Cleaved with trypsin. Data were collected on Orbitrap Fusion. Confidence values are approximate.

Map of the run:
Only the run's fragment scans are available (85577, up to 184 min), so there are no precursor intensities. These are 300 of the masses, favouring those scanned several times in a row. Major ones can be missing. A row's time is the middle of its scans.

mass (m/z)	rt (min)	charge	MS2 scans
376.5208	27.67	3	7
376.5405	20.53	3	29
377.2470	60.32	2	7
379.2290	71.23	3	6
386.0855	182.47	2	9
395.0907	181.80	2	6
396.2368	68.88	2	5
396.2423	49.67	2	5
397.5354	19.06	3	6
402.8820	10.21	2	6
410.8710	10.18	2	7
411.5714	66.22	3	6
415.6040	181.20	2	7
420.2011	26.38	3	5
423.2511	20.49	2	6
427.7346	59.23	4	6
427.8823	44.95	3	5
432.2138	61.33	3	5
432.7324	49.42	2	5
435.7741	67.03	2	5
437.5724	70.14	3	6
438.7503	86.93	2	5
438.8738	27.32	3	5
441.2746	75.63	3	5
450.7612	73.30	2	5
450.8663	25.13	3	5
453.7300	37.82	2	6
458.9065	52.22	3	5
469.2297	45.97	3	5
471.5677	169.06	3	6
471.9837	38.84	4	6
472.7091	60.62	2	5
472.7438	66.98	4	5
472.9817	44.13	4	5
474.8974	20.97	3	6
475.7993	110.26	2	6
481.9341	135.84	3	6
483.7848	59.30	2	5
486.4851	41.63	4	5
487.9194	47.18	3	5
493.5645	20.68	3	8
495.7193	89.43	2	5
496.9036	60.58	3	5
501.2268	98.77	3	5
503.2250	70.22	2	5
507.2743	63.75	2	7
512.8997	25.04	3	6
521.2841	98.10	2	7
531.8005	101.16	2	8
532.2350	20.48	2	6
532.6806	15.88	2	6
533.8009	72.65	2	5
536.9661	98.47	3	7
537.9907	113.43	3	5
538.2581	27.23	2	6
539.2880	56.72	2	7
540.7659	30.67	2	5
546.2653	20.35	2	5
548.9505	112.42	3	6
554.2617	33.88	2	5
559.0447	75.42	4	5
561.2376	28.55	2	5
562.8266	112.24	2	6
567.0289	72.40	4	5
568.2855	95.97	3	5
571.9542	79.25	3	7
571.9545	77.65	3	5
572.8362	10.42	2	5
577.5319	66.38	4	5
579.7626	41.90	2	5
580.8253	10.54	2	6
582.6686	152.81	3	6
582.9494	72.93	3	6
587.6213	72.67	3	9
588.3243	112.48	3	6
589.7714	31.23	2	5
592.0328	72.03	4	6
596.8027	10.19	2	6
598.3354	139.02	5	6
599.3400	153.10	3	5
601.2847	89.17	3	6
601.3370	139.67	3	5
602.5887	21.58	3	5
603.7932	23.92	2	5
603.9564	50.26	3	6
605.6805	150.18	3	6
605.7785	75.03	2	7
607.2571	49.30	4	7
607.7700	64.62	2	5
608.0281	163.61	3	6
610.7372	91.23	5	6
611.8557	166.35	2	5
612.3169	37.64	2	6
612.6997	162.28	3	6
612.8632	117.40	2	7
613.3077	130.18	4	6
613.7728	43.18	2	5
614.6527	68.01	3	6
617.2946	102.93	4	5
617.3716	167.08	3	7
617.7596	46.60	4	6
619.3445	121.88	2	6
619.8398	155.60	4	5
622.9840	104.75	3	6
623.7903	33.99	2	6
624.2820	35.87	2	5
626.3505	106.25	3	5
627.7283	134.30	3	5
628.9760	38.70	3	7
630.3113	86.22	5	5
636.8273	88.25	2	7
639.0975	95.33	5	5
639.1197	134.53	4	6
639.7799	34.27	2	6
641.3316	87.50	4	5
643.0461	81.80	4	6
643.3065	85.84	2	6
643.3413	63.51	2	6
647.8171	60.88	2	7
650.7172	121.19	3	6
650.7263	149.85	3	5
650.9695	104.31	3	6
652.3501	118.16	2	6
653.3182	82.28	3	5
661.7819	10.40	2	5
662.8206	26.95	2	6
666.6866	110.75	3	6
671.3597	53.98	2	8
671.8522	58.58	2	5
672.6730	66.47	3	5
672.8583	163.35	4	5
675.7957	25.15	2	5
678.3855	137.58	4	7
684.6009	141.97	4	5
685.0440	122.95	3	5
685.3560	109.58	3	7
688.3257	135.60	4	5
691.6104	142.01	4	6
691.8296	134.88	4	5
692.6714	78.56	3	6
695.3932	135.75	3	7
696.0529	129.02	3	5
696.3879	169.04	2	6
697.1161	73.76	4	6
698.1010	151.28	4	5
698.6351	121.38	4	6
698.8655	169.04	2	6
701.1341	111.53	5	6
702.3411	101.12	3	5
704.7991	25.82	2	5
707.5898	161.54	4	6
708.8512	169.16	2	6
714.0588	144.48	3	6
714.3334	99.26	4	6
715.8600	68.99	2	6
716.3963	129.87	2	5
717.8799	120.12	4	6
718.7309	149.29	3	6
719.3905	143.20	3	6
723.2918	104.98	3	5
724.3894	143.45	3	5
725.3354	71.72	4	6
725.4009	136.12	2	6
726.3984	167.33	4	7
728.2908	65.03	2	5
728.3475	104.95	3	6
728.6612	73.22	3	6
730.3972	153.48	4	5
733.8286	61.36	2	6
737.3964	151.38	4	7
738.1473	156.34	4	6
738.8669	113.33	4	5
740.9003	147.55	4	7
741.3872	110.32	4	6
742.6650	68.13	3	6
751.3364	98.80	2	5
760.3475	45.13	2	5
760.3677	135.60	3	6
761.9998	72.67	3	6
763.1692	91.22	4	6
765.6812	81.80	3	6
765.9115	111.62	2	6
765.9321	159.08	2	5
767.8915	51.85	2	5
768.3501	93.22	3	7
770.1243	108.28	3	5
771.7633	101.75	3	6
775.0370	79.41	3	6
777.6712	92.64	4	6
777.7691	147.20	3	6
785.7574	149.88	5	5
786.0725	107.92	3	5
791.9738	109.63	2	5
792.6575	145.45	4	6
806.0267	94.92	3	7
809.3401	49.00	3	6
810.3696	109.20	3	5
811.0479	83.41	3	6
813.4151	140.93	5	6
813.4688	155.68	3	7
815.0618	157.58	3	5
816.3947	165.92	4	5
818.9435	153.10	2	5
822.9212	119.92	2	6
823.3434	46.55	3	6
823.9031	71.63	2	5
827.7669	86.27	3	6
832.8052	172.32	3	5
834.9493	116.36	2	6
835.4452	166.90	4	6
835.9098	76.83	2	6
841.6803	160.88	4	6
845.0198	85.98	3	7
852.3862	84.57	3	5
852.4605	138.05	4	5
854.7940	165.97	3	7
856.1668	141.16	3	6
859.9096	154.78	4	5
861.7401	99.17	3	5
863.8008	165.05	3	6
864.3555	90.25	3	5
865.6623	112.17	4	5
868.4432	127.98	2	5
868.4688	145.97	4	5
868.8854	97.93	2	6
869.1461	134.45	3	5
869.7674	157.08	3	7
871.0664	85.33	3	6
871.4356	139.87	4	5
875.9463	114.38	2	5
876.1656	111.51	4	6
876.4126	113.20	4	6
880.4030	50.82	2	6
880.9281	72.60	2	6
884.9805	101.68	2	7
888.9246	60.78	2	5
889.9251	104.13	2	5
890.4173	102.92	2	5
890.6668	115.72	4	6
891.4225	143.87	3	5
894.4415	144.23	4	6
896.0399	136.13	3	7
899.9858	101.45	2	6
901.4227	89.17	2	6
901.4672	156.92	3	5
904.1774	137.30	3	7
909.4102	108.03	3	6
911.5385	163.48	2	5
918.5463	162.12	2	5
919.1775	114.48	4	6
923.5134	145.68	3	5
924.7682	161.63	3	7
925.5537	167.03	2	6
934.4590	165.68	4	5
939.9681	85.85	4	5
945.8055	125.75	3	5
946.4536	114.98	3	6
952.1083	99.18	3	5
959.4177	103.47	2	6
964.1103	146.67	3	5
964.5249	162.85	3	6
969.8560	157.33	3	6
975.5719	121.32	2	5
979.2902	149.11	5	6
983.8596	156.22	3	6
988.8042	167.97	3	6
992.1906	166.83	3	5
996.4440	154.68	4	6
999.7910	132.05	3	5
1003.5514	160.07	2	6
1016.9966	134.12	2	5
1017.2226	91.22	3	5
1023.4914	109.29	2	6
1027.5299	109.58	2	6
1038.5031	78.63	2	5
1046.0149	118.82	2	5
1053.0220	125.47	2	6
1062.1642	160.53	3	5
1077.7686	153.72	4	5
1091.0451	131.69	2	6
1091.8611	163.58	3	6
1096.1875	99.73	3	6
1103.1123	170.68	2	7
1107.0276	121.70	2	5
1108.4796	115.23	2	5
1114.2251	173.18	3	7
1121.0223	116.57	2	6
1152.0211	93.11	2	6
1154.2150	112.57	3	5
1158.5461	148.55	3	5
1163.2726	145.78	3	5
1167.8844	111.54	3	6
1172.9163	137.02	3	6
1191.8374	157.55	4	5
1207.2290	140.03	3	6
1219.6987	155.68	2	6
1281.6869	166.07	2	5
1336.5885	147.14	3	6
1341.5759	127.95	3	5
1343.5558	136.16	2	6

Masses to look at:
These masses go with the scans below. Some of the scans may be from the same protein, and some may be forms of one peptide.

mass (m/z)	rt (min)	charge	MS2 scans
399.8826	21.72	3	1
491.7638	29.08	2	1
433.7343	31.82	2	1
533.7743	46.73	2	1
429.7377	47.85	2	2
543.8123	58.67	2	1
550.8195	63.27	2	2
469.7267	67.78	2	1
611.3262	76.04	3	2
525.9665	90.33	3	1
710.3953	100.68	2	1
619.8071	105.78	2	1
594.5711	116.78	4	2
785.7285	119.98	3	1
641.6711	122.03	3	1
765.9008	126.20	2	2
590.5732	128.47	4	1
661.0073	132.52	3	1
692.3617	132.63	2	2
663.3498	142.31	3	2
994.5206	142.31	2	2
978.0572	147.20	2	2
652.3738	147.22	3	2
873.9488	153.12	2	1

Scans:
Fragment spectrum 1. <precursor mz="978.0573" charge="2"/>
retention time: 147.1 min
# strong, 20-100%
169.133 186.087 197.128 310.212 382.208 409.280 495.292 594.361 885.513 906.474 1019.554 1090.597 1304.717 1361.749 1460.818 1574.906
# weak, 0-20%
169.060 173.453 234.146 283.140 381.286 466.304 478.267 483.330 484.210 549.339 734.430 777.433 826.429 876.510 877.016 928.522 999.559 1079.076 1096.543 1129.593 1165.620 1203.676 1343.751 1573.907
Annotated peaks:
| m/z | ion |
|---|---|
| 169.06 | b2-17 |
| 169.13 | internal PV-28 |
| 186.09 | b2 |
| 197.13 | internal PV |
| 234.15 | y2 |
| 283.14 | b3 |
| 310.21 | internal PVL |
| 382.21 | b4 |
| 409.28 | internal PVLV |
| 466.30 | internal PVLVG |
| 478.27 | b5-17 |
| 495.29 | b5 |
| 594.36 | b6 |
| 777.43 | y7 |
| 876.51 | y17-18^2 |
| 877.02 | y17-18^2 isotope |
| 885.51 | y17^2 |
| 906.47 | y8 |
| 1019.55 | y9 |
| 1090.60 | y10 |
| 1203.68 | y11 |
| 1304.72 | y12 |
| 1343.75 | y13-18 |
| 1361.75 | y13 |
| 1460.82 | y14 |
| 1573.91 | y15 |
| 1574.91 | y15 isotope |
Rank 1: GQPVLVGTIAIETSELLSK
Confidence: very strong, 99%
Could also be: n/a
Source protein: Protein translocase subunit SecA (secA, A0ABV1DBN3, Enterocloster hominis)

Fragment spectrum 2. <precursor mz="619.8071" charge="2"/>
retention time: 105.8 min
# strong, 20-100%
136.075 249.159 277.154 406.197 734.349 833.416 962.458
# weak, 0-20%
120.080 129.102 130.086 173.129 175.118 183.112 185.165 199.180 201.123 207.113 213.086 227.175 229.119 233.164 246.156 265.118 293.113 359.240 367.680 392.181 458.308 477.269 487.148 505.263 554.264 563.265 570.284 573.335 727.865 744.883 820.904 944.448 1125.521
Annotated peaks:
| m/z | ion |
|---|---|
| 136.08 | imm(Y) |
| 175.12 | y1 |
| 201.12 | internal EV-28 |
| 229.12 | internal EV |
| 246.16 | y2 |
| 249.16 | a2 |
| 265.12 | internal YE-28 |
| 277.15 | b2 |
| 293.11 | internal YE |
| 359.24 | y3 |
| 367.68 | y6^2 |
| 392.18 | internal YEV |
| 406.20 | b3 |
| 458.31 | y4 |
| 477.27 | a4 |
| 505.26 | b4 |
| 554.26 | y9-18^2 |
| 563.27 | y9^2 |
| 573.34 | y5 |
| 734.35 | y6 |
| 833.42 | y7 |
| 944.45 | y8-18 |
| 962.46 | y8 |
| 1125.52 | y9 |
Rank 1: LYEVC[+58.0055]DVLAR
Confidence: strong, 90%
Could also be: n/a
Source protein: Protein translocase subunit SecA (secA, A0ABV1DBN3, Enterocloster hominis)

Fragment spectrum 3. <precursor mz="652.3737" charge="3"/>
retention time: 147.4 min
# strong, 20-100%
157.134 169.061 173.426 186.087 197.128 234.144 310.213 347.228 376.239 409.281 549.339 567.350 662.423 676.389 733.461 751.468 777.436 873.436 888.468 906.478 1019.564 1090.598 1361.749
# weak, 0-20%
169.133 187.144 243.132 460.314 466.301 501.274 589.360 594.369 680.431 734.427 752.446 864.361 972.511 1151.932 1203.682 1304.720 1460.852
The same neutral mass as scan 1, at another charge and at about the same time. Shared peaks include that scan's y2, y7, y8, y9, y10, y11, y12 and y13.
Annotated peaks:
| m/z | ion |
|---|---|
| 169.06 | b2-17 |
| 169.13 | internal PV-28 |
| 186.09 | b2 |
| 197.13 | internal PV |
| 234.14 | y2 |
| 243.13 | internal IE |
| 310.21 | internal PVL |
| 347.23 | y3 |
| 409.28 | internal PVLV |
| 460.31 | y4 |
| 466.30 | internal PVLVG |
| 501.27 | y9-18^2 |
| 567.35 | internal PVLVGT |
| 589.36 | y5 |
| 594.37 | b6 |
| 676.39 | y6 |
| 734.43 | b8-18 |
| 777.44 | y7 |
| 888.47 | y8-18 |
| 906.48 | y8 |
| 1019.56 | y9 |
| 1090.60 | y10 |
| 1203.68 | y11 |
| 1304.72 | y12 |
| 1361.75 | y13 |
Rank 1: GQPVLVGTIAIETSELLSK
Confidence: very strong, 99%
Could also be: n/a
Source protein: Protein translocase subunit SecA (secA, A0ABV1DBN3, Enterocloster hominis)

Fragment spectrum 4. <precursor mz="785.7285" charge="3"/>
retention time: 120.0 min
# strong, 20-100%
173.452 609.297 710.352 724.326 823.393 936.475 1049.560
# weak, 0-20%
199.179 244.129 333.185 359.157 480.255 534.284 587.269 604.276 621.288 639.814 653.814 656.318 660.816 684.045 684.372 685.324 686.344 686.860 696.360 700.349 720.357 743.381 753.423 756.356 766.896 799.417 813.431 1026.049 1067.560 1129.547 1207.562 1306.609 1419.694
Annotated peaks:
| m/z | ion |
|---|---|
| 244.13 | b2 |
| 333.19 | y3 |
| 359.16 | b3 |
| 480.26 | y4 |
| 604.28 | b10^2 |
| 609.30 | y5 |
| 621.29 | b5 |
| 653.81 | b11^2 |
| 710.35 | b12^2 |
| 720.36 | b6 |
| 724.33 | y6 |
| 766.90 | b13^2 |
| 823.39 | y7 |
| 936.48 | y8 |
| 1049.56 | y9 |
| 1306.61 | b11 |
| 1419.69 | b12 |
Rank 1: DKDYVVKDDEVLIVDEFTGR
Confidence: very strong, 99%
Could also be: n/a
Source protein: Protein translocase subunit SecA (secA, A0ABV1DBN3, Enterocloster hominis)

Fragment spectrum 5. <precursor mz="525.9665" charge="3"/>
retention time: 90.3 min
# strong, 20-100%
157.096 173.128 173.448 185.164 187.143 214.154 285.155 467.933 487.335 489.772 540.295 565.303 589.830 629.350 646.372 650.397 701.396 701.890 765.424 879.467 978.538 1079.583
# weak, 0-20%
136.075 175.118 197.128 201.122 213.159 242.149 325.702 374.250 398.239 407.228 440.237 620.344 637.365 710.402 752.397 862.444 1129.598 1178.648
Annotated peaks:
| m/z | ion |
|---|---|
| 136.08 | imm(Y) |
| 157.10 | b2 |
| 173.13 | internal VT-28 |
| 175.12 | y1 |
| 185.16 | internal IV-28 |
| 201.12 | internal VT |
| 213.16 | internal IV |
| 214.15 | internal QI-28 |
| 242.15 | internal QI |
| 285.16 | b3 |
| 325.70 | y5^2 |
| 374.25 | y3 |
| 398.24 | b4 |
| 440.24 | y7^2 |
| 487.34 | y4 |
| 489.77 | y8^2 |
| 540.30 | y9^2 |
| 589.83 | y10^2 |
| 637.37 | y11-18^2 |
| 646.37 | y11^2 |
| 650.40 | y5 |
| 701.40 | b13^2 |
| 701.89 | y12-17^2 |
| 710.40 | y12^2 |
| 765.42 | y6 |
| 862.44 | y7-17 |
| 879.47 | y7 |
| 978.54 | y8 |
| 1079.58 | y9 |
| 1178.65 | y10 |
Rank 1: GVQIVTVNDYLAKR
Confidence: very strong, 99%
Could also be: n/a
Source protein: Protein translocase subunit SecA (secA, A0ABV1DBN3, Enterocloster hominis)

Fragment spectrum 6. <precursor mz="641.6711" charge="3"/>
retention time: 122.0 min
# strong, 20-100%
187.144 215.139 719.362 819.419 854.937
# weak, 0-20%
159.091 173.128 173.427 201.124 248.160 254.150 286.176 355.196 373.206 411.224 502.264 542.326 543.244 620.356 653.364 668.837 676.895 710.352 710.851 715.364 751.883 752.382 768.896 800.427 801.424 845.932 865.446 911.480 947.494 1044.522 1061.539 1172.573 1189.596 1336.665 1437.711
Annotated peaks:
| m/z | ion |
|---|---|
| 173.13 | internal TV-28 |
| 187.14 | a2 |
| 201.12 | internal TV |
| 215.14 | b2 |
| 248.16 | y2 |
| 286.18 | b3 |
| 373.21 | internal ATVT |
| 411.22 | y3 |
| 653.36 | y5 |
| 668.84 | y10^2 |
| 710.35 | y11-18^2 |
| 710.85 | y11-17^2 |
| 719.36 | y11^2 |
| 768.90 | y12^2 |
| 800.43 | y6 |
| 819.42 | y13^2 |
| 845.93 | y14-18^2 |
| 854.94 | y14^2 |
| 911.48 | y15^2 |
| 947.49 | y7 |
| 1044.52 | y8-17 |
| 1061.54 | y8 |
| 1172.57 | y9-17 |
| 1189.60 | y9 |
| 1336.67 | y10 |
| 1437.71 | y11 |
Rank 1: TLATVTFQNFFNKYTK
Confidence: very strong, 99%
Could also be: n/a
Source protein: Protein translocase subunit SecA (secA, A0ABV1DBN3, Enterocloster hominis)

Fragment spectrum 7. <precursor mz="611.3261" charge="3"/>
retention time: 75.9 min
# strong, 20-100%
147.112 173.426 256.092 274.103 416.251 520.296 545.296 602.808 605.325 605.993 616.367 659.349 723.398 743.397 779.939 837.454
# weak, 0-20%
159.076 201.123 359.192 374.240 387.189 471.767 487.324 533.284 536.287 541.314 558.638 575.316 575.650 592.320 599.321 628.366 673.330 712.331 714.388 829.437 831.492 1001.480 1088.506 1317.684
Annotated peaks:
| m/z | ion |
|---|---|
| 147.11 | y1 |
| 159.08 | b2 |
| 256.09 | b3-18 |
| 274.10 | b3 |
| 359.19 | a4 |
| 374.24 | y4 |
| 387.19 | b4 |
| 416.25 | y8^2 |
| 471.77 | y9-18^2 |
| 487.32 | y5 |
| 520.30 | y14^3 |
| 536.29 | y10-18^2 |
| 545.30 | y10^2 |
| 558.64 | y15^3 |
| 592.32 | y16^3 |
| 602.81 | y11^2 |
| 605.33 | precursor-18^3 |
| 616.37 | y6 |
| 628.37 | b6 |
| 659.35 | y12^2 |
| 673.33 | b12^2 |
| 714.39 | y13-18^2 |
| 723.40 | y13^2 |
| 743.40 | b7 |
| 779.94 | y14^2 |
| 831.49 | y8 |
| 837.45 | y15^2 |
| 1001.48 | b9 |
| 1088.51 | b10 |
| 1317.68 | y12 |
Rank 1: GTDIKLDEESKELGGLK
Confidence: very strong, 99%
Could also be: n/a
Source protein: Protein translocase subunit SecA (secA, A0ABV1DBN3, Enterocloster hominis)

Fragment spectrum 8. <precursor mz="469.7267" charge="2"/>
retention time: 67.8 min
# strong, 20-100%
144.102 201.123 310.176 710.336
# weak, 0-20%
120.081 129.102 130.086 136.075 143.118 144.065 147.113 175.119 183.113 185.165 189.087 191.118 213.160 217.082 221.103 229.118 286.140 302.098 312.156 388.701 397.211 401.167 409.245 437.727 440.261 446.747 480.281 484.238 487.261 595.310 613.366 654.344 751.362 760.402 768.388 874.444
Annotated peaks:
| m/z | ion |
|---|---|
| 129.10 | y1-18 |
| 130.09 | y1-17 |
| 136.08 | imm(Y) |
| 147.11 | y1 |
| 201.12 | a2 |
| 229.12 | b2 |
| 286.14 | internal DAV |
| 302.10 | internal DDA |
| 310.18 | y2 |
| 401.17 | internal DDAV |
| 409.25 | y3 |
| 480.28 | y4 |
| 595.31 | y5 |
| 710.34 | y6 |
Rank 1: DLDDAVYK
Confidence: very strong, 99%
Could also be: n/a
Source protein: Protein translocase subunit SecA (secA, A0ABV1DBN3, Enterocloster hominis)

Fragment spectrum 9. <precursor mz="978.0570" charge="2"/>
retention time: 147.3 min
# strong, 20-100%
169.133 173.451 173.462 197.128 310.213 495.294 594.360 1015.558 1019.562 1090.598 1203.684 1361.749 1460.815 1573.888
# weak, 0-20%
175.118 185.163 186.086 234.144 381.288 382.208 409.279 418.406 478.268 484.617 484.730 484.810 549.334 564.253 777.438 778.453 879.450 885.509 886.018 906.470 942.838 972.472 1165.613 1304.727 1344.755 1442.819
Same neutral mass as scan 3, at another charge and at about the same time. Recurring here: scan 3's y2, y7, y8, y9, y10, y11, y12 and y13.
Annotated peaks:
| m/z | ion |
|---|---|
| 169.13 | internal PV-28 |
| 186.09 | b2 |
| 197.13 | internal PV |
| 234.14 | y2 |
| 310.21 | internal PVL |
| 382.21 | b4 |
| 409.28 | internal PVLV |
| 478.27 | b5-17 |
| 495.29 | b5 |
| 594.36 | b6 |
| 777.44 | y7 |
| 778.45 | y15-18^2 |
| 885.51 | y17^2 |
| 886.02 | y17^2 isotope |
| 906.47 | y8 |
| 1019.56 | y9 |
| 1090.60 | y10 |
| 1203.68 | y11 |
| 1304.73 | y12 |
| 1361.75 | y13 |
| 1442.82 | y14-18 |
| 1460.82 | y14 |
| 1573.89 | y15 |
Rank 1: GQPVLVGTIAIETSELLSK
Confidence: very strong, 99%
Could also be: n/a
Source protein: Protein translocase subunit SecA (secA, A0ABV1DBN3, Enterocloster hominis)

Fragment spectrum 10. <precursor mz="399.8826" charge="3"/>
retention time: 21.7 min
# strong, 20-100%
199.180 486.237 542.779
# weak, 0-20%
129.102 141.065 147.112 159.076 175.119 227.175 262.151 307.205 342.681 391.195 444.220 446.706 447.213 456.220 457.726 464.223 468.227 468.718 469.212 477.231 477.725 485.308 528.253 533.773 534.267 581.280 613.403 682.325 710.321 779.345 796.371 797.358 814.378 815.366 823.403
Annotated peaks:
| m/z | ion |
|---|---|
| 141.07 | internal GT-18 |
| 159.08 | internal GT |
| 175.12 | y1 |
| 199.18 | a2 |
| 227.18 | b2 |
| 262.15 | y2 |
| 342.68 | y5^2 |
| 391.20 | y3 |
| 444.22 | internal GTER |
| 457.73 | y7^2 |
| 477.23 | y8-18^2 |
| 477.73 | y8-17^2 |
| 486.24 | y8^2 |
| 528.25 | y4 |
| 533.77 | y9-18^2 |
| 534.27 | y9-17^2 |
| 542.78 | y9^2 |
| 796.37 | y6-17 |
Rank 1: IIGTERHESR
Confidence: very strong, 99%
Could also be: n/a
Source protein: Protein translocase subunit SecA (secA, A0ABV1DBN3, Enterocloster hominis)

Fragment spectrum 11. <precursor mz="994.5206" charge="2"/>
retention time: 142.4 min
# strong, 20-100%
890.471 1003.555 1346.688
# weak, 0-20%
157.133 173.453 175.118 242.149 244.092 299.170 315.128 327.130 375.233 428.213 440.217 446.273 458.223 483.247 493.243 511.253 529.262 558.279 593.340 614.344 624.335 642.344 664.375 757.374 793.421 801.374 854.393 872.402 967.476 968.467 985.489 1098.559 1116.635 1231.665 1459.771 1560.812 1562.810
Annotated peaks:
| m/z | ion |
|---|---|
| 157.13 | a2 |
| 175.12 | y1 |
| 242.15 | b3 |
| 244.09 | internal GGE |
| 299.17 | b4 |
| 315.13 | internal AGGE |
| 375.23 | y3 |
| 428.21 | b5 |
| 446.27 | y4 |
| 511.25 | b6-18 |
| 529.26 | b6 |
| 593.34 | y5 |
| 624.34 | b7-18 |
| 642.34 | b7 |
| 664.38 | y6 |
| 757.37 | b8 |
| 793.42 | y7 |
| 854.39 | b9-18 |
| 872.40 | b9 |
| 890.47 | y8 |
| 967.48 | b10-18 |
| 985.49 | b10 |
| 1003.56 | y9 |
| 1098.56 | b11 |
| 1116.64 | y10 |
| 1231.67 | y11 |
| 1346.69 | y12 |
| 1459.77 | y13 |
| 1560.81 | y14 |
Rank 1: LAGGETLDDILPEAFATVR
Confidence: very strong, 99%
Could also be: n/a
Source protein: Protein translocase subunit SecA (secA, A0ABV1DBN3, Enterocloster hominis)

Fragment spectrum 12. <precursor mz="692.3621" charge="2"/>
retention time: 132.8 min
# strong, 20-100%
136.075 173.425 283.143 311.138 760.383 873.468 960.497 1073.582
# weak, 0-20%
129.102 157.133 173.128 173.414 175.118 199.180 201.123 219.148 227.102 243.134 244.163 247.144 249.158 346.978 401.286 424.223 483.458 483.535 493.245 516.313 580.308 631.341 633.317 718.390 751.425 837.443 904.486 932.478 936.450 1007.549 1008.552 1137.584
Annotated peaks:
| m/z | ion |
|---|---|
| 136.08 | imm(Y) |
| 173.13 | internal LS-28 |
| 175.12 | y1 |
| 201.12 | internal LS |
| 243.13 | internal LE |
| 283.14 | a2 |
| 311.14 | b2 |
| 401.29 | y3 |
| 424.22 | b3 |
| 493.25 | b4-18 |
| 516.31 | y4 |
| 631.34 | y5 |
| 760.38 | y6 |
| 873.47 | y7 |
| 960.50 | y8 |
| 1073.58 | y9 |
Rank 1: FYLSLEDDLLR
Confidence: very strong, 99%
Could also be: n/a
Source protein: Protein translocase subunit SecA (secA, A0ABV1DBN3, Enterocloster hominis)

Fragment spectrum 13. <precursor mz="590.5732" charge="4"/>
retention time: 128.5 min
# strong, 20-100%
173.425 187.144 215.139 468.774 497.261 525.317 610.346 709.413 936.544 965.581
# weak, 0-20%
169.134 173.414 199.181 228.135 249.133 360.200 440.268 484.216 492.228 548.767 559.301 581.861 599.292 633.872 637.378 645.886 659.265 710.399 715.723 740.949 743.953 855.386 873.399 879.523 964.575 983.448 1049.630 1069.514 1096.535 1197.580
Annotated peaks:
| m/z | ion |
|---|---|
| 187.14 | a2 |
| 215.14 | b2 |
| 228.14 | internal LN |
| 249.13 | y4^2 |
| 360.20 | y3 |
| 440.27 | y8^2 |
| 468.77 | y9^2 |
| 497.26 | y4 |
| 525.32 | y10^2 |
| 581.86 | y11^2 |
| 599.29 | b10^2 |
| 610.35 | y5 |
| 637.38 | y12-17^2 |
| 645.89 | y12^2 |
| 709.41 | y6 |
| 715.72 | y19^3 |
| 743.95 | y14^2 |
| 855.39 | b7-18 |
| 873.40 | b7 |
| 879.52 | y8 |
| 936.54 | y9 |
| 1049.63 | y10 |
| 1069.51 | b9 |
| 1197.58 | b10 |
Rank 1: TLNMEHFPVQLIGGIVLHQGR
Confidence: very strong, 99%
Could also be: n/a
Source protein: Protein translocase subunit SecA (secA, A0ABV1DBN3, Enterocloster hominis)

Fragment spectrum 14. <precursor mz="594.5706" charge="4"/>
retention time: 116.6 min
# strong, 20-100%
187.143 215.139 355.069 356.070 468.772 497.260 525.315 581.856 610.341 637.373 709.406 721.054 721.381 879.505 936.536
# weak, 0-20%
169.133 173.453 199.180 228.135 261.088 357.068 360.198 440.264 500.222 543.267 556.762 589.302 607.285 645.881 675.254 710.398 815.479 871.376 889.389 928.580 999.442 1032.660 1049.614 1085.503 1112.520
Relative to scan 13, the neutral mass is about 15.99 Da heavier. The peaks in common include that scan's y8, y8^2, y9, y9^2, y10, y10^2, y11^2 and y12^2. Moved by the same mass, divided by the ion's charge: scan 13's b7 to 889.39, b9 to 1085.50, b10^2 to 607.29, y19^3 to 721.05.
Annotated peaks:
| m/z | ion |
|---|---|
| 187.14 | a2 |
| 215.14 | b2 |
| 228.14 | internal LN |
| 360.20 | y3 |
| 440.26 | y8^2 |
| 468.77 | y9^2 |
| 497.26 | y4 |
| 525.32 | y10^2 |
| 543.27 | b9^2 |
| 581.86 | y11^2 |
| 607.29 | b10^2 |
| 610.34 | y5 |
| 637.37 | y12-17^2 |
| 645.88 | y12^2 |
| 709.41 | y6 |
| 721.05 | y19^3 |
| 721.38 | y19^3 isotope |
| 871.38 | b7-18 |
| 879.51 | y8 |
| 889.39 | b7 |
| 936.54 | y9 |
| 1049.61 | y10 |
| 1085.50 | b9 |
Rank 1: TLNM[Oxidation]EHFPVQLIGGIVLHQGR
Confidence: very strong, 99%
Could also be: n/a
Source protein: Protein translocase subunit SecA (secA, A0ABV1DBN3, Enterocloster hominis)

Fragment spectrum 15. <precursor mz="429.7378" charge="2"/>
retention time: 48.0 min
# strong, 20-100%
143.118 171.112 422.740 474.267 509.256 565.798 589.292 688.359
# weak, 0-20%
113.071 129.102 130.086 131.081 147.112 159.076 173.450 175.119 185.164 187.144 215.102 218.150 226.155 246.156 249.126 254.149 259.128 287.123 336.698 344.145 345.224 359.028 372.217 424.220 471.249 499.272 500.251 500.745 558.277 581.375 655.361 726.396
Annotated peaks:
| m/z | ion |
|---|---|
| 143.12 | a2 |
| 171.11 | b2 |
| 175.12 | y1 |
| 215.10 | internal VD |
| 246.16 | y2 |
| 344.15 | internal VDE |
| 345.22 | y3 |
| 474.27 | y4 |
| 589.29 | y5 |
| 688.36 | y6 |
Rank 1: AVVDEVAR
Confidence: very strong, 99%
Could also be: n/a
Source protein: Protein translocase subunit SecA (secA, A0ABV1DBN3, Enterocloster hominis)

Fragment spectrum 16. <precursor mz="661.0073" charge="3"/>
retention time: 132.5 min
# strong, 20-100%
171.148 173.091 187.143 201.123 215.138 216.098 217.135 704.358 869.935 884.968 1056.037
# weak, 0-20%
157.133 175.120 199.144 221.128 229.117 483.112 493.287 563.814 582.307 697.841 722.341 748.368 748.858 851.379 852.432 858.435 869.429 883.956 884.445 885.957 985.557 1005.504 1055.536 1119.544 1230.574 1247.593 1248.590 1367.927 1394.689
Annotated peaks:
| m/z | ion |
|---|---|
| 187.14 | a2 |
| 215.14 | b2 |
| 697.84 | y10^2 |
| 748.37 | y11^2 |
| 858.44 | y6 |
| 883.96 | y14^2 |
| 1005.50 | y7 |
| 1119.54 | y8 |
| 1230.57 | y9-17 |
| 1247.59 | y9 |
| 1248.59 | y9 isotope |
| 1394.69 | y10 |
Rank 1: TLATVTFQNFFNK[Carboxymethyl]YTK
Confidence: very weak, 35%
Could also be: n/a
Source protein: Protein translocase subunit SecA (secA, A0ABV1DBN3, Enterocloster hominis), if the peptide is right

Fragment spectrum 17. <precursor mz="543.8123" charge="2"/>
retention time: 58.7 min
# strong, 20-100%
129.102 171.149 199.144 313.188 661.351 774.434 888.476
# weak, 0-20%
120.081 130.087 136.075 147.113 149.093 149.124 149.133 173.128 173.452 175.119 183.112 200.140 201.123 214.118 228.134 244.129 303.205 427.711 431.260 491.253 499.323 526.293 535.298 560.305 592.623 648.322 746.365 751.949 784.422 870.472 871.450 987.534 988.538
Annotated peaks:
| m/z | ion |
|---|---|
| 129.10 | y1-18 |
| 130.09 | y1-17 |
| 147.11 | y1 |
| 171.15 | a2 |
| 199.14 | b2 |
| 200.14 | internal NL-28 |
| 214.12 | internal VN |
| 228.13 | internal NL |
| 303.21 | y3 |
| 313.19 | b3 |
| 431.26 | y4 |
| 535.30 | precursor-17^2 |
| 560.31 | y5 |
| 661.35 | y6 |
| 774.43 | y7 |
| 784.42 | b7 |
| 870.47 | y8-18 |
| 871.45 | y8-17 |
| 888.48 | y8 |
| 987.53 | y9 |
Rank 1: VVNLTEQGVK
Confidence: very strong, 99%
Could also be: n/a
Source protein: Protein translocase subunit SecA (secA, A0ABV1DBN3, Enterocloster hominis)

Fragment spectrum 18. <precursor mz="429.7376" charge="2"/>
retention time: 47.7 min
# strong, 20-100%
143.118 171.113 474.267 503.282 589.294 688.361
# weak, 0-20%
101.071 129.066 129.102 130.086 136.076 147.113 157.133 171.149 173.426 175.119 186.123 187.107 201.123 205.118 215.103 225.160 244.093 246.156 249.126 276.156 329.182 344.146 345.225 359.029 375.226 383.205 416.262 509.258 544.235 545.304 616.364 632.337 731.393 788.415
Same precursor as scan 15 and at about the same time. Recurring here: scan 15's b2, y1, y2, y3, y4, y5 and y6.
Annotated peaks:
| m/z | ion |
|---|---|
| 143.12 | a2 |
| 171.11 | b2 |
| 175.12 | y1 |
| 187.11 | internal VD-28 |
| 215.10 | internal VD |
| 246.16 | y2 |
| 344.15 | internal VDE |
| 345.23 | y3 |
| 474.27 | y4 |
| 589.29 | y5 |
| 688.36 | y6 |
Rank 1: AVVDEVAR
Confidence: very strong, 99%
Could also be: n/a
Source protein: Protein translocase subunit SecA (secA, A0ABV1DBN3, Enterocloster hominis)
Likely interfering peptide: EREELSEQIR [z=3] - y3 416.26, b4 544.24, y4 545.30, y5 632.34

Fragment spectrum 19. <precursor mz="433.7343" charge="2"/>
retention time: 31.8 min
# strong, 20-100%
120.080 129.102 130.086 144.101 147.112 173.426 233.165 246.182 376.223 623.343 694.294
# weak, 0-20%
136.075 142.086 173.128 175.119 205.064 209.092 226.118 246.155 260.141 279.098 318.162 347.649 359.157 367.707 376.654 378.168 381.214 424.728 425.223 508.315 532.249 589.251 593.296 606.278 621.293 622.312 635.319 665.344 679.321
Annotated peaks:
| m/z | ion |
|---|---|
| 129.10 | y1-18 |
| 130.09 | y1-17 |
| 136.08 | imm(Y) |
| 147.11 | y1 |
| 226.12 | b2-18 |
| 246.18 | y2 |
| 359.16 | b3 |
| 367.71 | y6-17^2 |
| 376.22 | y6^2 |
| 378.17 | internal DYV |
| 424.73 | precursor-18^2 |
| 425.22 | precursor-17^2 |
| 508.32 | y4 |
| 593.30 | a5 |
| 621.29 | b5 |
| 623.34 | y5 |
Rank 1: DKDYVVK
Confidence: very strong, 99%
Could also be: n/a
Source protein: Protein translocase subunit SecA (secA, A0ABV1DBN3, Enterocloster hominis)

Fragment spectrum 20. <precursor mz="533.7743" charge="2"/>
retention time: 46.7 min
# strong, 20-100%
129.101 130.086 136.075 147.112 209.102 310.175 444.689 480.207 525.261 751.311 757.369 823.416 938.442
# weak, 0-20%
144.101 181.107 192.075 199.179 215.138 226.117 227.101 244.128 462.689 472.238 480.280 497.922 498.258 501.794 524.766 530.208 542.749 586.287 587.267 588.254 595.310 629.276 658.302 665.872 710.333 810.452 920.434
Against scan 8, this peptide measures about 128.10 Da heavier. Recurring here: scan 8's y1, y2, y4, y5 and y6.
Annotated peaks:
| m/z | ion |
|---|---|
| 129.10 | y1-18 |
| 130.09 | y1-17 |
| 136.08 | imm(Y) |
| 147.11 | y1 |
| 226.12 | b2-18 |
| 227.10 | b2-17 |
| 244.13 | b2 |
| 310.18 | y2 |
| 472.24 | b4 |
| 480.28 | y4 |
| 524.77 | precursor-18^2 |
| 525.26 | precursor-17^2 |
| 587.27 | b5 |
| 595.31 | y5 |
| 658.30 | b6 |
| 710.33 | y6 |
| 757.37 | b7 |
| 823.42 | y7 |
| 920.43 | b8 |
| 938.44 | y8 |
Rank 1: KDLDDAVYK
Confidence: very strong, 99%
Could also be: n/a
Source protein: Protein translocase subunit SecA (secA, A0ABV1DBN3, Enterocloster hominis)

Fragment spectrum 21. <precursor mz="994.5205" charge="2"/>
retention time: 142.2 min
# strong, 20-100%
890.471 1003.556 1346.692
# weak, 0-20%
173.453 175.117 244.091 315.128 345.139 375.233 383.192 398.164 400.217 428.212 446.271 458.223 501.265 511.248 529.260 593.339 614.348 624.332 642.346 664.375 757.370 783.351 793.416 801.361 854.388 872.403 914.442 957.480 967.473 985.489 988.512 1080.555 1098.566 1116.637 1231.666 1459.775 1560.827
Same precursor as scan 11 and at about the same time. Recurring here: that scan's y7, y8, y9, y10, y11, y12, y13 and y14.
Annotated peaks:
| m/z | ion |
|---|---|
| 175.12 | y1 |
| 244.09 | internal GGE |
| 315.13 | internal AGGE |
| 345.14 | internal GGET |
| 375.23 | y3 |
| 400.22 | a5 |
| 428.21 | b5 |
| 446.27 | y4 |
| 501.27 | a6 |
| 511.25 | b6-18 |
| 529.26 | b6 |
| 593.34 | y5 |
| 614.35 | a7 |
| 624.33 | b7-18 |
| 642.35 | b7 |
| 664.38 | y6 |
| 757.37 | b8 |
| 793.42 | y7 |
| 854.39 | b9-18 |
| 872.40 | b9 |
| 890.47 | y8 |
| 957.48 | a10 |
| 967.47 | b10-18 |
| 985.49 | b10 |
| 1003.56 | y9 |
| 1080.56 | b11-18 |
| 1098.57 | b11 |
| 1116.64 | y10 |
| 1231.67 | y11 |
| 1346.69 | y12 |
| 1459.78 | y13 |
| 1560.83 | y14 |
Rank 1: LAGGETLDDILPEAFATVR
Confidence: very strong, 99%
Could also be: n/a
Source protein: Protein translocase subunit SecA (secA, A0ABV1DBN3, Enterocloster hominis)

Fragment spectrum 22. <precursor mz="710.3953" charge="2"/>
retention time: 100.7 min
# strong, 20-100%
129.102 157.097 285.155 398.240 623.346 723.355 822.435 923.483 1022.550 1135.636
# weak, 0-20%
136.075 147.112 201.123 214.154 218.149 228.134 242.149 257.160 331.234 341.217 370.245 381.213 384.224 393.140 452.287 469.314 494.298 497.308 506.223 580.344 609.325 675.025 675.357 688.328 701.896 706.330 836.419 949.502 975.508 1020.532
Relative to scan 5, the neutral mass is about 156.10 Da lighter. Shared peaks include that scan's b2, b3 and b4. Moved by the same mass: scan 5's y3 to 218.15 (y2 here), y4 to 331.23 (y3 here), y5 to 494.30 (y4 here), y6 to 609.33 (y5 here), y8 to 822.44 (y7 here).
Annotated peaks:
| m/z | ion |
|---|---|
| 129.10 | a2 |
| 136.08 | imm(Y) |
| 147.11 | y1 |
| 157.10 | b2 |
| 201.12 | y2-17 |
| 214.15 | internal QI-28 |
| 218.15 | y2 |
| 228.13 | internal VQ |
| 242.15 | internal QI |
| 257.16 | a3 |
| 285.16 | b3 |
| 331.23 | y3 |
| 341.22 | internal VQI |
| 370.25 | a4 |
| 381.21 | b4-17 |
| 393.14 | internal NDY |
| 398.24 | b4 |
| 469.31 | a5 |
| 494.30 | y4 |
| 497.31 | b5 |
| 506.22 | internal NDYL |
| 580.34 | b6-18 |
| 609.33 | y5 |
| 623.35 | y11-18^2 |
| 822.44 | y7 |
| 923.48 | y8 |
| 1022.55 | y9 |
| 1135.64 | y10 |
Rank 1: GVQIVTVNDYLAK
Confidence: very strong, 99%
Could also be: n/a
Source protein: Protein translocase subunit SecA (secA, A0ABV1DBN3, Enterocloster hominis)

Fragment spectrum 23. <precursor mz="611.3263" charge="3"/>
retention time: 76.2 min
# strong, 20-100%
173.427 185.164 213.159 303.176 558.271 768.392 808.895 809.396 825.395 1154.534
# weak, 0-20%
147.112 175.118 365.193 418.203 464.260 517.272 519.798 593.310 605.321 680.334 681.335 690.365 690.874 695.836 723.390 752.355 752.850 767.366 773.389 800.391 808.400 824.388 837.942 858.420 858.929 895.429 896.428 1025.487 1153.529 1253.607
Annotated peaks:
| m/z | ion |
|---|---|
| 147.11 | y1 |
| 605.32 | precursor-18^3 |
| 723.39 | y13^2 |
Rank 1: GTDIKLDEESKELGGLK
Confidence: weak, 60%
Could also be: n/a
Source protein: Protein translocase subunit SecA (secA, A0ABV1DBN3, Enterocloster hominis), if the peptide is right
Likely interfering peptide: IVLGGHVEQAGSYVDAGR [z=3] - y1 175.12, b2 213.16, y3 303.18, y4 418.20, y5 517.27, y6 680.33, y7 767.37, y8 824.39, y9 895.43

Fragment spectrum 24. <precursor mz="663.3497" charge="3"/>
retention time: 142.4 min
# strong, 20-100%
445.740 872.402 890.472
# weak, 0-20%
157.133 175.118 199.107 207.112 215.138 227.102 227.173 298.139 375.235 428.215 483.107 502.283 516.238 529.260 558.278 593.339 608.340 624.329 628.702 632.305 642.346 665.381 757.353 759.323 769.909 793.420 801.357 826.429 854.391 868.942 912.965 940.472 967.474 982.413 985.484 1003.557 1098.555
The same neutral mass as scan 11, in a different charge state and at about the same time. The peaks in common include scan 11's b9, b10, y1, y3, y5, y7, y8 and y9.
Annotated peaks:
| m/z | ion |
|---|---|
| 157.13 | a2 |
| 175.12 | y1 |
| 199.11 | internal PE-28 |
| 215.14 | internal TL |
| 227.10 | internal PE |
| 227.17 | internal IL |
| 298.14 | internal PEA |
| 375.24 | y3 |
| 428.22 | b5 |
| 445.74 | y8^2 |
| 502.28 | y9^2 |
| 529.26 | b6 |
| 593.34 | y5 |
| 624.33 | b7-18 |
| 642.35 | b7 |
| 793.42 | y7 |
| 854.39 | b9-18 |
| 872.40 | b9 |
| 890.47 | y8 |
| 967.47 | b10-18 |
| 985.48 | b10 |
| 1003.56 | y9 |
Rank 1: LAGGETLDDILPEAFATVR
Confidence: very strong, 99%
Could also be: n/a
Source protein: Protein translocase subunit SecA (secA, A0ABV1DBN3, Enterocloster hominis)

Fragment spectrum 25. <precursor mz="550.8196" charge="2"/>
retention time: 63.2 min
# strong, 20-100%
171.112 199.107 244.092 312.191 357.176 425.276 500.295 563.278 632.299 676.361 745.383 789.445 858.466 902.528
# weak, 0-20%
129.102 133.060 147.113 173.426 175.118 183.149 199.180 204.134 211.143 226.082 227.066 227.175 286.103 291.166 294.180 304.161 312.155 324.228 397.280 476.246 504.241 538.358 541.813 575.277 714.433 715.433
Annotated peaks:
| m/z | ion |
|---|---|
| 129.10 | y1-18 |
| 147.11 | y1 |
| 171.11 | a2 |
| 183.15 | internal PL-28 |
| 199.11 | b2 |
| 199.18 | internal LI-28 |
| 204.13 | y2 |
| 211.14 | internal PL |
| 227.18 | internal LI |
| 291.17 | y3 |
| 294.18 | b3-18 |
| 312.19 | b3 |
| 324.23 | internal PLI |
| 397.28 | a4 |
| 425.28 | b4 |
| 476.25 | y5 |
| 500.30 | y10^2 |
| 538.36 | b5 |
| 541.81 | precursor-18^2 |
| 563.28 | y6 |
| 676.36 | y7 |
| 789.45 | y8 |
| 902.53 | y9 |
Rank 1: TPLIISGQSGK
Confidence: very strong, 99%
Could also be: n/a
Source protein: Protein translocase subunit SecA (secA, A0ABV1DBN3, Enterocloster hominis)
Likely interfering peptide: DQLIGAAEER [z=2] - y1 175.12, b2 244.09, y2 304.16, b3 357.18, y4 504.24, y5 575.28, y6 632.30, y7 745.38, y8 858.47

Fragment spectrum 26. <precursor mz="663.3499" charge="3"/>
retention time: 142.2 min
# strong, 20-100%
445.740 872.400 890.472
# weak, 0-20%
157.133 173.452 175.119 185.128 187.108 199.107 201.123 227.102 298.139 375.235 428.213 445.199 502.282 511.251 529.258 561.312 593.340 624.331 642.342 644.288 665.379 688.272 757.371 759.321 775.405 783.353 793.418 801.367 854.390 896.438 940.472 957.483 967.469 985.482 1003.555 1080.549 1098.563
The same precursor as scan 24 and at about the same time. The peaks in common include that scan's y1, y3, y5, y7, y8, y8^2, y9 and y9^2.
Annotated peaks:
| m/z | ion |
|---|---|
| 157.13 | a2 |
| 175.12 | y1 |
| 185.13 | b2 |
| 199.11 | internal PE-28 |
| 201.12 | internal TV |
| 227.10 | internal PE |
| 298.14 | internal PEA |
| 375.24 | y3 |
| 428.21 | b5 |
| 445.74 | y8^2 |
| 502.28 | y9^2 |
| 511.25 | b6-18 |
| 529.26 | b6 |
| 593.34 | y5 |
| 624.33 | b7-18 |
| 642.34 | b7 |
| 757.37 | b8 |
| 775.41 | y7-18 |
| 793.42 | y7 |
| 854.39 | b9-18 |
| 872.40 | b9 |
| 890.47 | y8 |
| 957.48 | a10 |
| 967.47 | b10-18 |
| 985.48 | b10 |
| 1003.56 | y9 |
| 1080.55 | b11-18 |
| 1098.56 | b11 |
Rank 1: LAGGETLDDILPEAFATVR
Confidence: very strong, 99%
Could also be: n/a
Source protein: Protein translocase subunit SecA (secA, A0ABV1DBN3, Enterocloster hominis)

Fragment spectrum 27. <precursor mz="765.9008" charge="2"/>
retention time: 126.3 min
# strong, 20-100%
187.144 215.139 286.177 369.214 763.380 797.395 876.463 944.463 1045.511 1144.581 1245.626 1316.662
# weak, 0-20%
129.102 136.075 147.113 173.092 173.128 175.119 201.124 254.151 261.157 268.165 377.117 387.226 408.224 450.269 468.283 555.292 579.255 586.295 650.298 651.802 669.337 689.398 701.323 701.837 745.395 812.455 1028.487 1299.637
Relative to scan 6, this peptide measures about 392.20 Da lighter. The peaks in common include scan 6's b2 and b3. Shifted by that mass: scan 6's y5 to 261.16 (y2 here), y6 to 408.22 (y3 here), y7 to 555.29 (y4 here), y8 to 669.34 (y5 here), y9 to 797.40 (y6 here).
Annotated peaks:
| m/z | ion |
|---|---|
| 129.10 | y1-18 |
| 147.11 | y1 |
| 173.09 | internal AT |
| 173.13 | internal TV-28 |
| 187.14 | a2 |
| 201.12 | internal TV |
| 215.14 | b2 |
| 261.16 | y2 |
| 268.17 | b3-18 |
| 286.18 | b3 |
| 369.21 | b4-18 |
| 387.23 | b4 |
| 408.22 | y3 |
| 468.28 | b5-18 |
| 555.29 | y4 |
| 669.34 | y5 |
| 797.40 | y6 |
| 944.46 | y7 |
| 1028.49 | y8-17 |
| 1045.51 | y8 |
| 1144.58 | y9 |
| 1245.63 | y10 |
| 1299.64 | y11-17 |
| 1316.66 | y11 |
Rank 1: TLATVTFQNFFNK
Confidence: very strong, 99%
Could also be: n/a
Source protein: Protein translocase subunit SecA (secA, A0ABV1DBN3, Enterocloster hominis)

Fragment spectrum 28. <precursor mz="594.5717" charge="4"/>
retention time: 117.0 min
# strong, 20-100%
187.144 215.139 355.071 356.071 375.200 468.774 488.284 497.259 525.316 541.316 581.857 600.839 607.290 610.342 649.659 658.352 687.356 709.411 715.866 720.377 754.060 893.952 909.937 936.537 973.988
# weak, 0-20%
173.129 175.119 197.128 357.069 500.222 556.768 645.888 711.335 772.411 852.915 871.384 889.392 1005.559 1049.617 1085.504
Same precursor as scan 14 and at about the same time. Shared peaks include that scan's y5, y6, y9, y9^2, y10, y10^2, y11^2 and y12^2.
Annotated peaks:
| m/z | ion |
|---|---|
| 175.12 | y1 |
| 187.14 | a2 |
| 197.13 | b2-18 |
| 215.14 | b2 |
| 468.77 | y9^2 |
| 497.26 | y4 |
| 525.32 | y10^2 |
| 581.86 | y11^2 |
| 607.29 | b10^2 |
| 610.34 | y5 |
| 645.89 | y12^2 |
| 709.41 | y6 |
| 720.38 | b12^2 |
| 871.38 | b7-18 |
| 889.39 | b7 |
| 936.54 | y9 |
| 1049.62 | y10 |
| 1085.50 | b9 |
Rank 1: TLNM[Oxidation]EHFPVQLIGGIVLHQGR
Confidence: very strong, 99%
Could also be: n/a
Source protein: Protein translocase subunit SecA (secA, A0ABV1DBN3, Enterocloster hominis)

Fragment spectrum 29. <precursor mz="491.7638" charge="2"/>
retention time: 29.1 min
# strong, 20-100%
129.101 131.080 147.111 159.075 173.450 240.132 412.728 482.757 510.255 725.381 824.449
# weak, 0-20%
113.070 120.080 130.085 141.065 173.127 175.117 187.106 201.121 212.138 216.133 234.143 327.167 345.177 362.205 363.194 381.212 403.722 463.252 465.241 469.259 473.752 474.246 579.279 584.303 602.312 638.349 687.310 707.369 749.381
Annotated peaks:
| m/z | ion |
|---|---|
| 120.08 | imm(F) |
| 129.10 | y1-18 |
| 130.09 | y1-17 |
| 131.08 | a2 |
| 141.07 | b2-18 |
| 147.11 | y1 |
| 159.08 | b2 |
| 173.13 | internal TV-28 |
| 187.11 | internal VS |
| 201.12 | internal TV |
| 216.13 | y2-18 |
| 234.14 | y2 |
| 240.13 | b3-18 |
| 327.17 | b4-18 |
| 345.18 | b4 |
| 363.19 | y6^2 |
| 381.21 | y3 |
| 403.72 | y7-18^2 |
| 412.73 | y7^2 |
| 463.25 | y8^2 |
| 482.76 | precursor-18^2 |
| 510.26 | y4 |
| 584.30 | b6-18 |
| 602.31 | b6 |
| 638.35 | y5 |
| 707.37 | y6-18 |
| 725.38 | y6 |
| 749.38 | b7 |
| 824.45 | y7 |
Rank 1: GTVSKEFSK
Confidence: very strong, 99%
Could also be: n/a
Source protein: Protein translocase subunit SecA (secA, A0ABV1DBN3, Enterocloster hominis)

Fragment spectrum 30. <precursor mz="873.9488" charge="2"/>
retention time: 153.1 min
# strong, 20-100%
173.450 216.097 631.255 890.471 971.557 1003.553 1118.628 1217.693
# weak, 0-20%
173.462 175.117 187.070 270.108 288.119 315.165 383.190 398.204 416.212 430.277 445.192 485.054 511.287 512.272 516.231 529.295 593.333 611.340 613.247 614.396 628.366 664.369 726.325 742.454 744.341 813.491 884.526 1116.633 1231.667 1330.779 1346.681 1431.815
Against scan 21, this peptide measures about 241.14 Da lighter. Recurring here: that scan's y1, y5, y6, y8, y9, y10, y11 and y12. Shifted by that mass: that scan's b5 to 187.07 (b2 here), b6 to 288.12 (b3 here), b8 to 516.23 (b5 here), b9 to 631.26 (b6 here), b10 to 744.34 (b7 here).
Annotated peaks:
| m/z | ion |
|---|---|
| 175.12 | y1 |
| 187.07 | b2 |
| 270.11 | b3-18 |
| 288.12 | b3 |
| 383.19 | b4-18 |
| 445.19 | internal TLDD |
| 516.23 | b5 |
| 593.33 | y5 |
| 613.25 | b6-18 |
| 631.26 | b6 |
| 664.37 | y6 |
| 726.33 | b7-18 |
| 744.34 | b7 |
| 890.47 | y8 |
| 1003.55 | y9 |
| 1116.63 | y10 |
| 1231.67 | y11 |
| 1346.68 | y12 |
Rank 1: GETLDDILPEAFATVR
Confidence: very strong, 99%
Could also be: n/a
Source protein: Protein translocase subunit SecA (secA, A0ABV1DBN3, Enterocloster hominis)

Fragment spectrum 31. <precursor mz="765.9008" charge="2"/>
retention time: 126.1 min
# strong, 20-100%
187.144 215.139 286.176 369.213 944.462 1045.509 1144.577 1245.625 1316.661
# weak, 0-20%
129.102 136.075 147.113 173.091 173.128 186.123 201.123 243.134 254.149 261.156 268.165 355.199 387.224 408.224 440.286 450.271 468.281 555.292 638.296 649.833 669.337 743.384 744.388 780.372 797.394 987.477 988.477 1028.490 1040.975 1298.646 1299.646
Same precursor as scan 27 and at about the same time. Shared peaks include scan 27's y4, y5, y6, y7, y8, y9, y10 and y11.
Annotated peaks:
| m/z | ion |
|---|---|
| 129.10 | y1-18 |
| 147.11 | y1 |
| 173.09 | internal AT |
| 173.13 | internal TV-28 |
| 187.14 | a2 |
| 201.12 | internal TV |
| 215.14 | b2 |
| 261.16 | y2 |
| 268.17 | b3-18 |
| 286.18 | b3 |
| 369.21 | b4-18 |
| 387.22 | b4 |
| 408.22 | y3 |
| 468.28 | b5-18 |
| 555.29 | y4 |
| 649.83 | y11-18^2 |
| 669.34 | y5 |
| 780.37 | y6-17 |
| 797.39 | y6 |
| 944.46 | y7 |
| 1028.49 | y8-17 |
| 1045.51 | y8 |
| 1144.58 | y9 |
| 1245.63 | y10 |
| 1298.65 | y11-18 |
| 1299.65 | y11-17 |
| 1316.66 | y11 |
Rank 1: TLATVTFQNFFNK
Confidence: very strong, 99%
Could also be: n/a
Source protein: Protein translocase subunit SecA (secA, A0ABV1DBN3, Enterocloster hominis)

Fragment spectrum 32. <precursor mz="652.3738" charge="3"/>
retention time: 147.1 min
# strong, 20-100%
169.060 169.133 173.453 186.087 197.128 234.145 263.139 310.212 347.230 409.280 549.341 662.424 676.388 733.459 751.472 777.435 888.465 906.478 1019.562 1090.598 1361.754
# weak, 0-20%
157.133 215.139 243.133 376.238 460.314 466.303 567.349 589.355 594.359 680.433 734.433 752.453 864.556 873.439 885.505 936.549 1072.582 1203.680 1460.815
The same neutral mass as scan 9, at another charge and at about the same time. Recurring here: that scan's y2, y7, y8, y9, y10, y11, y13 and y14.
Annotated peaks:
| m/z | ion |
|---|---|
| 169.06 | b2-17 |
| 169.13 | internal PV-28 |
| 186.09 | b2 |
| 197.13 | internal PV |
| 215.14 | internal TI |
| 234.15 | y2 |
| 243.13 | internal IE |
| 310.21 | internal PVL |
| 347.23 | y3 |
| 409.28 | internal PVLV |
| 460.31 | y4 |
| 466.30 | internal PVLVG |
| 567.35 | internal PVLVGT |
| 589.36 | y5 |
| 594.36 | b6 |
| 676.39 | y6 |
| 777.44 | y7 |
| 888.47 | y8-18 |
| 906.48 | y8 |
| 936.55 | b10 |
| 1019.56 | y9 |
| 1072.58 | y10-18 |
| 1090.60 | y10 |
| 1203.68 | y11 |
| 1361.75 | y13 |
| 1460.82 | y14 |
Rank 1: GQPVLVGTIAIETSELLSK
Confidence: very strong, 99%
Could also be: n/a
Source protein: Protein translocase subunit SecA (secA, A0ABV1DBN3, Enterocloster hominis)

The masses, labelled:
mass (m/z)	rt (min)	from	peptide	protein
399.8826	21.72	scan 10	IIGTERHESR	secA
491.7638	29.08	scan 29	GTVSKEFSK	secA
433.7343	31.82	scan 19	DKDYVVK	secA
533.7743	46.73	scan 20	KDLDDAVYK	secA
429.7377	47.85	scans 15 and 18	AVVDEVAR	secA
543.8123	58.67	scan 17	VVNLTEQGVK	secA
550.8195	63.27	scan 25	TPLIISGQSGK	secA
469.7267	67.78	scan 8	DLDDAVYK	secA
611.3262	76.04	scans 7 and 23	GTDIKLDEESKELGGLK	secA
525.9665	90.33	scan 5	GVQIVTVNDYLAKR	secA
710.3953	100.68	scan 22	GVQIVTVNDYLAK	secA
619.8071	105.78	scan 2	LYEVC[+58.0055]DVLAR	secA
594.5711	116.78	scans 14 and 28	TLNM[Oxidation]EHFPVQLIGGIVLHQGR	secA
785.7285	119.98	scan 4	DKDYVVKDDEVLIVDEFTGR	secA
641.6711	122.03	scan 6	TLATVTFQNFFNKYTK	secA
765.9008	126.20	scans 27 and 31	TLATVTFQNFFNK	secA
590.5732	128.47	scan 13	TLNMEHFPVQLIGGIVLHQGR	secA
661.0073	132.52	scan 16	TLATVTFQNFFNK[Carboxymethyl]YTK (only a guess)	secA, if the peptide is right
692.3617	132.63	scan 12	FYLSLEDDLLR	secA
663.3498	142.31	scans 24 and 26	LAGGETLDDILPEAFATVR	secA
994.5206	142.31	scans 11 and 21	LAGGETLDDILPEAFATVR	secA
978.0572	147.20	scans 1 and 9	GQPVLVGTIAIETSELLSK	secA
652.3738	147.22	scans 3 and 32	GQPVLVGTIAIETSELLSK	secA
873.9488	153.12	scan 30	GETLDDILPEAFATVR	secA

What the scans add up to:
- Scans 1, 2, 3, 4, 5, 6, 7, 8, 9, 10, 11, 12, 13, 14, 15, 17, 18, 19, 20, 21, 22, 24, 25, 26, 27, 28, 29, 30, 31 and 32: 20 peptides of Protein translocase subunit SecA (secA, A0ABV1DBN3, Enterocloster hominis). These scans cover residues 52-70, 76-96, 123-136, 219-229, 233-242, 247-255, 278-287, 323-342, 371-386, 421-429, 437-444, 449-467, 510-536 and 557-567 of its 857 residues. Scans 16 and 23 may belong here too.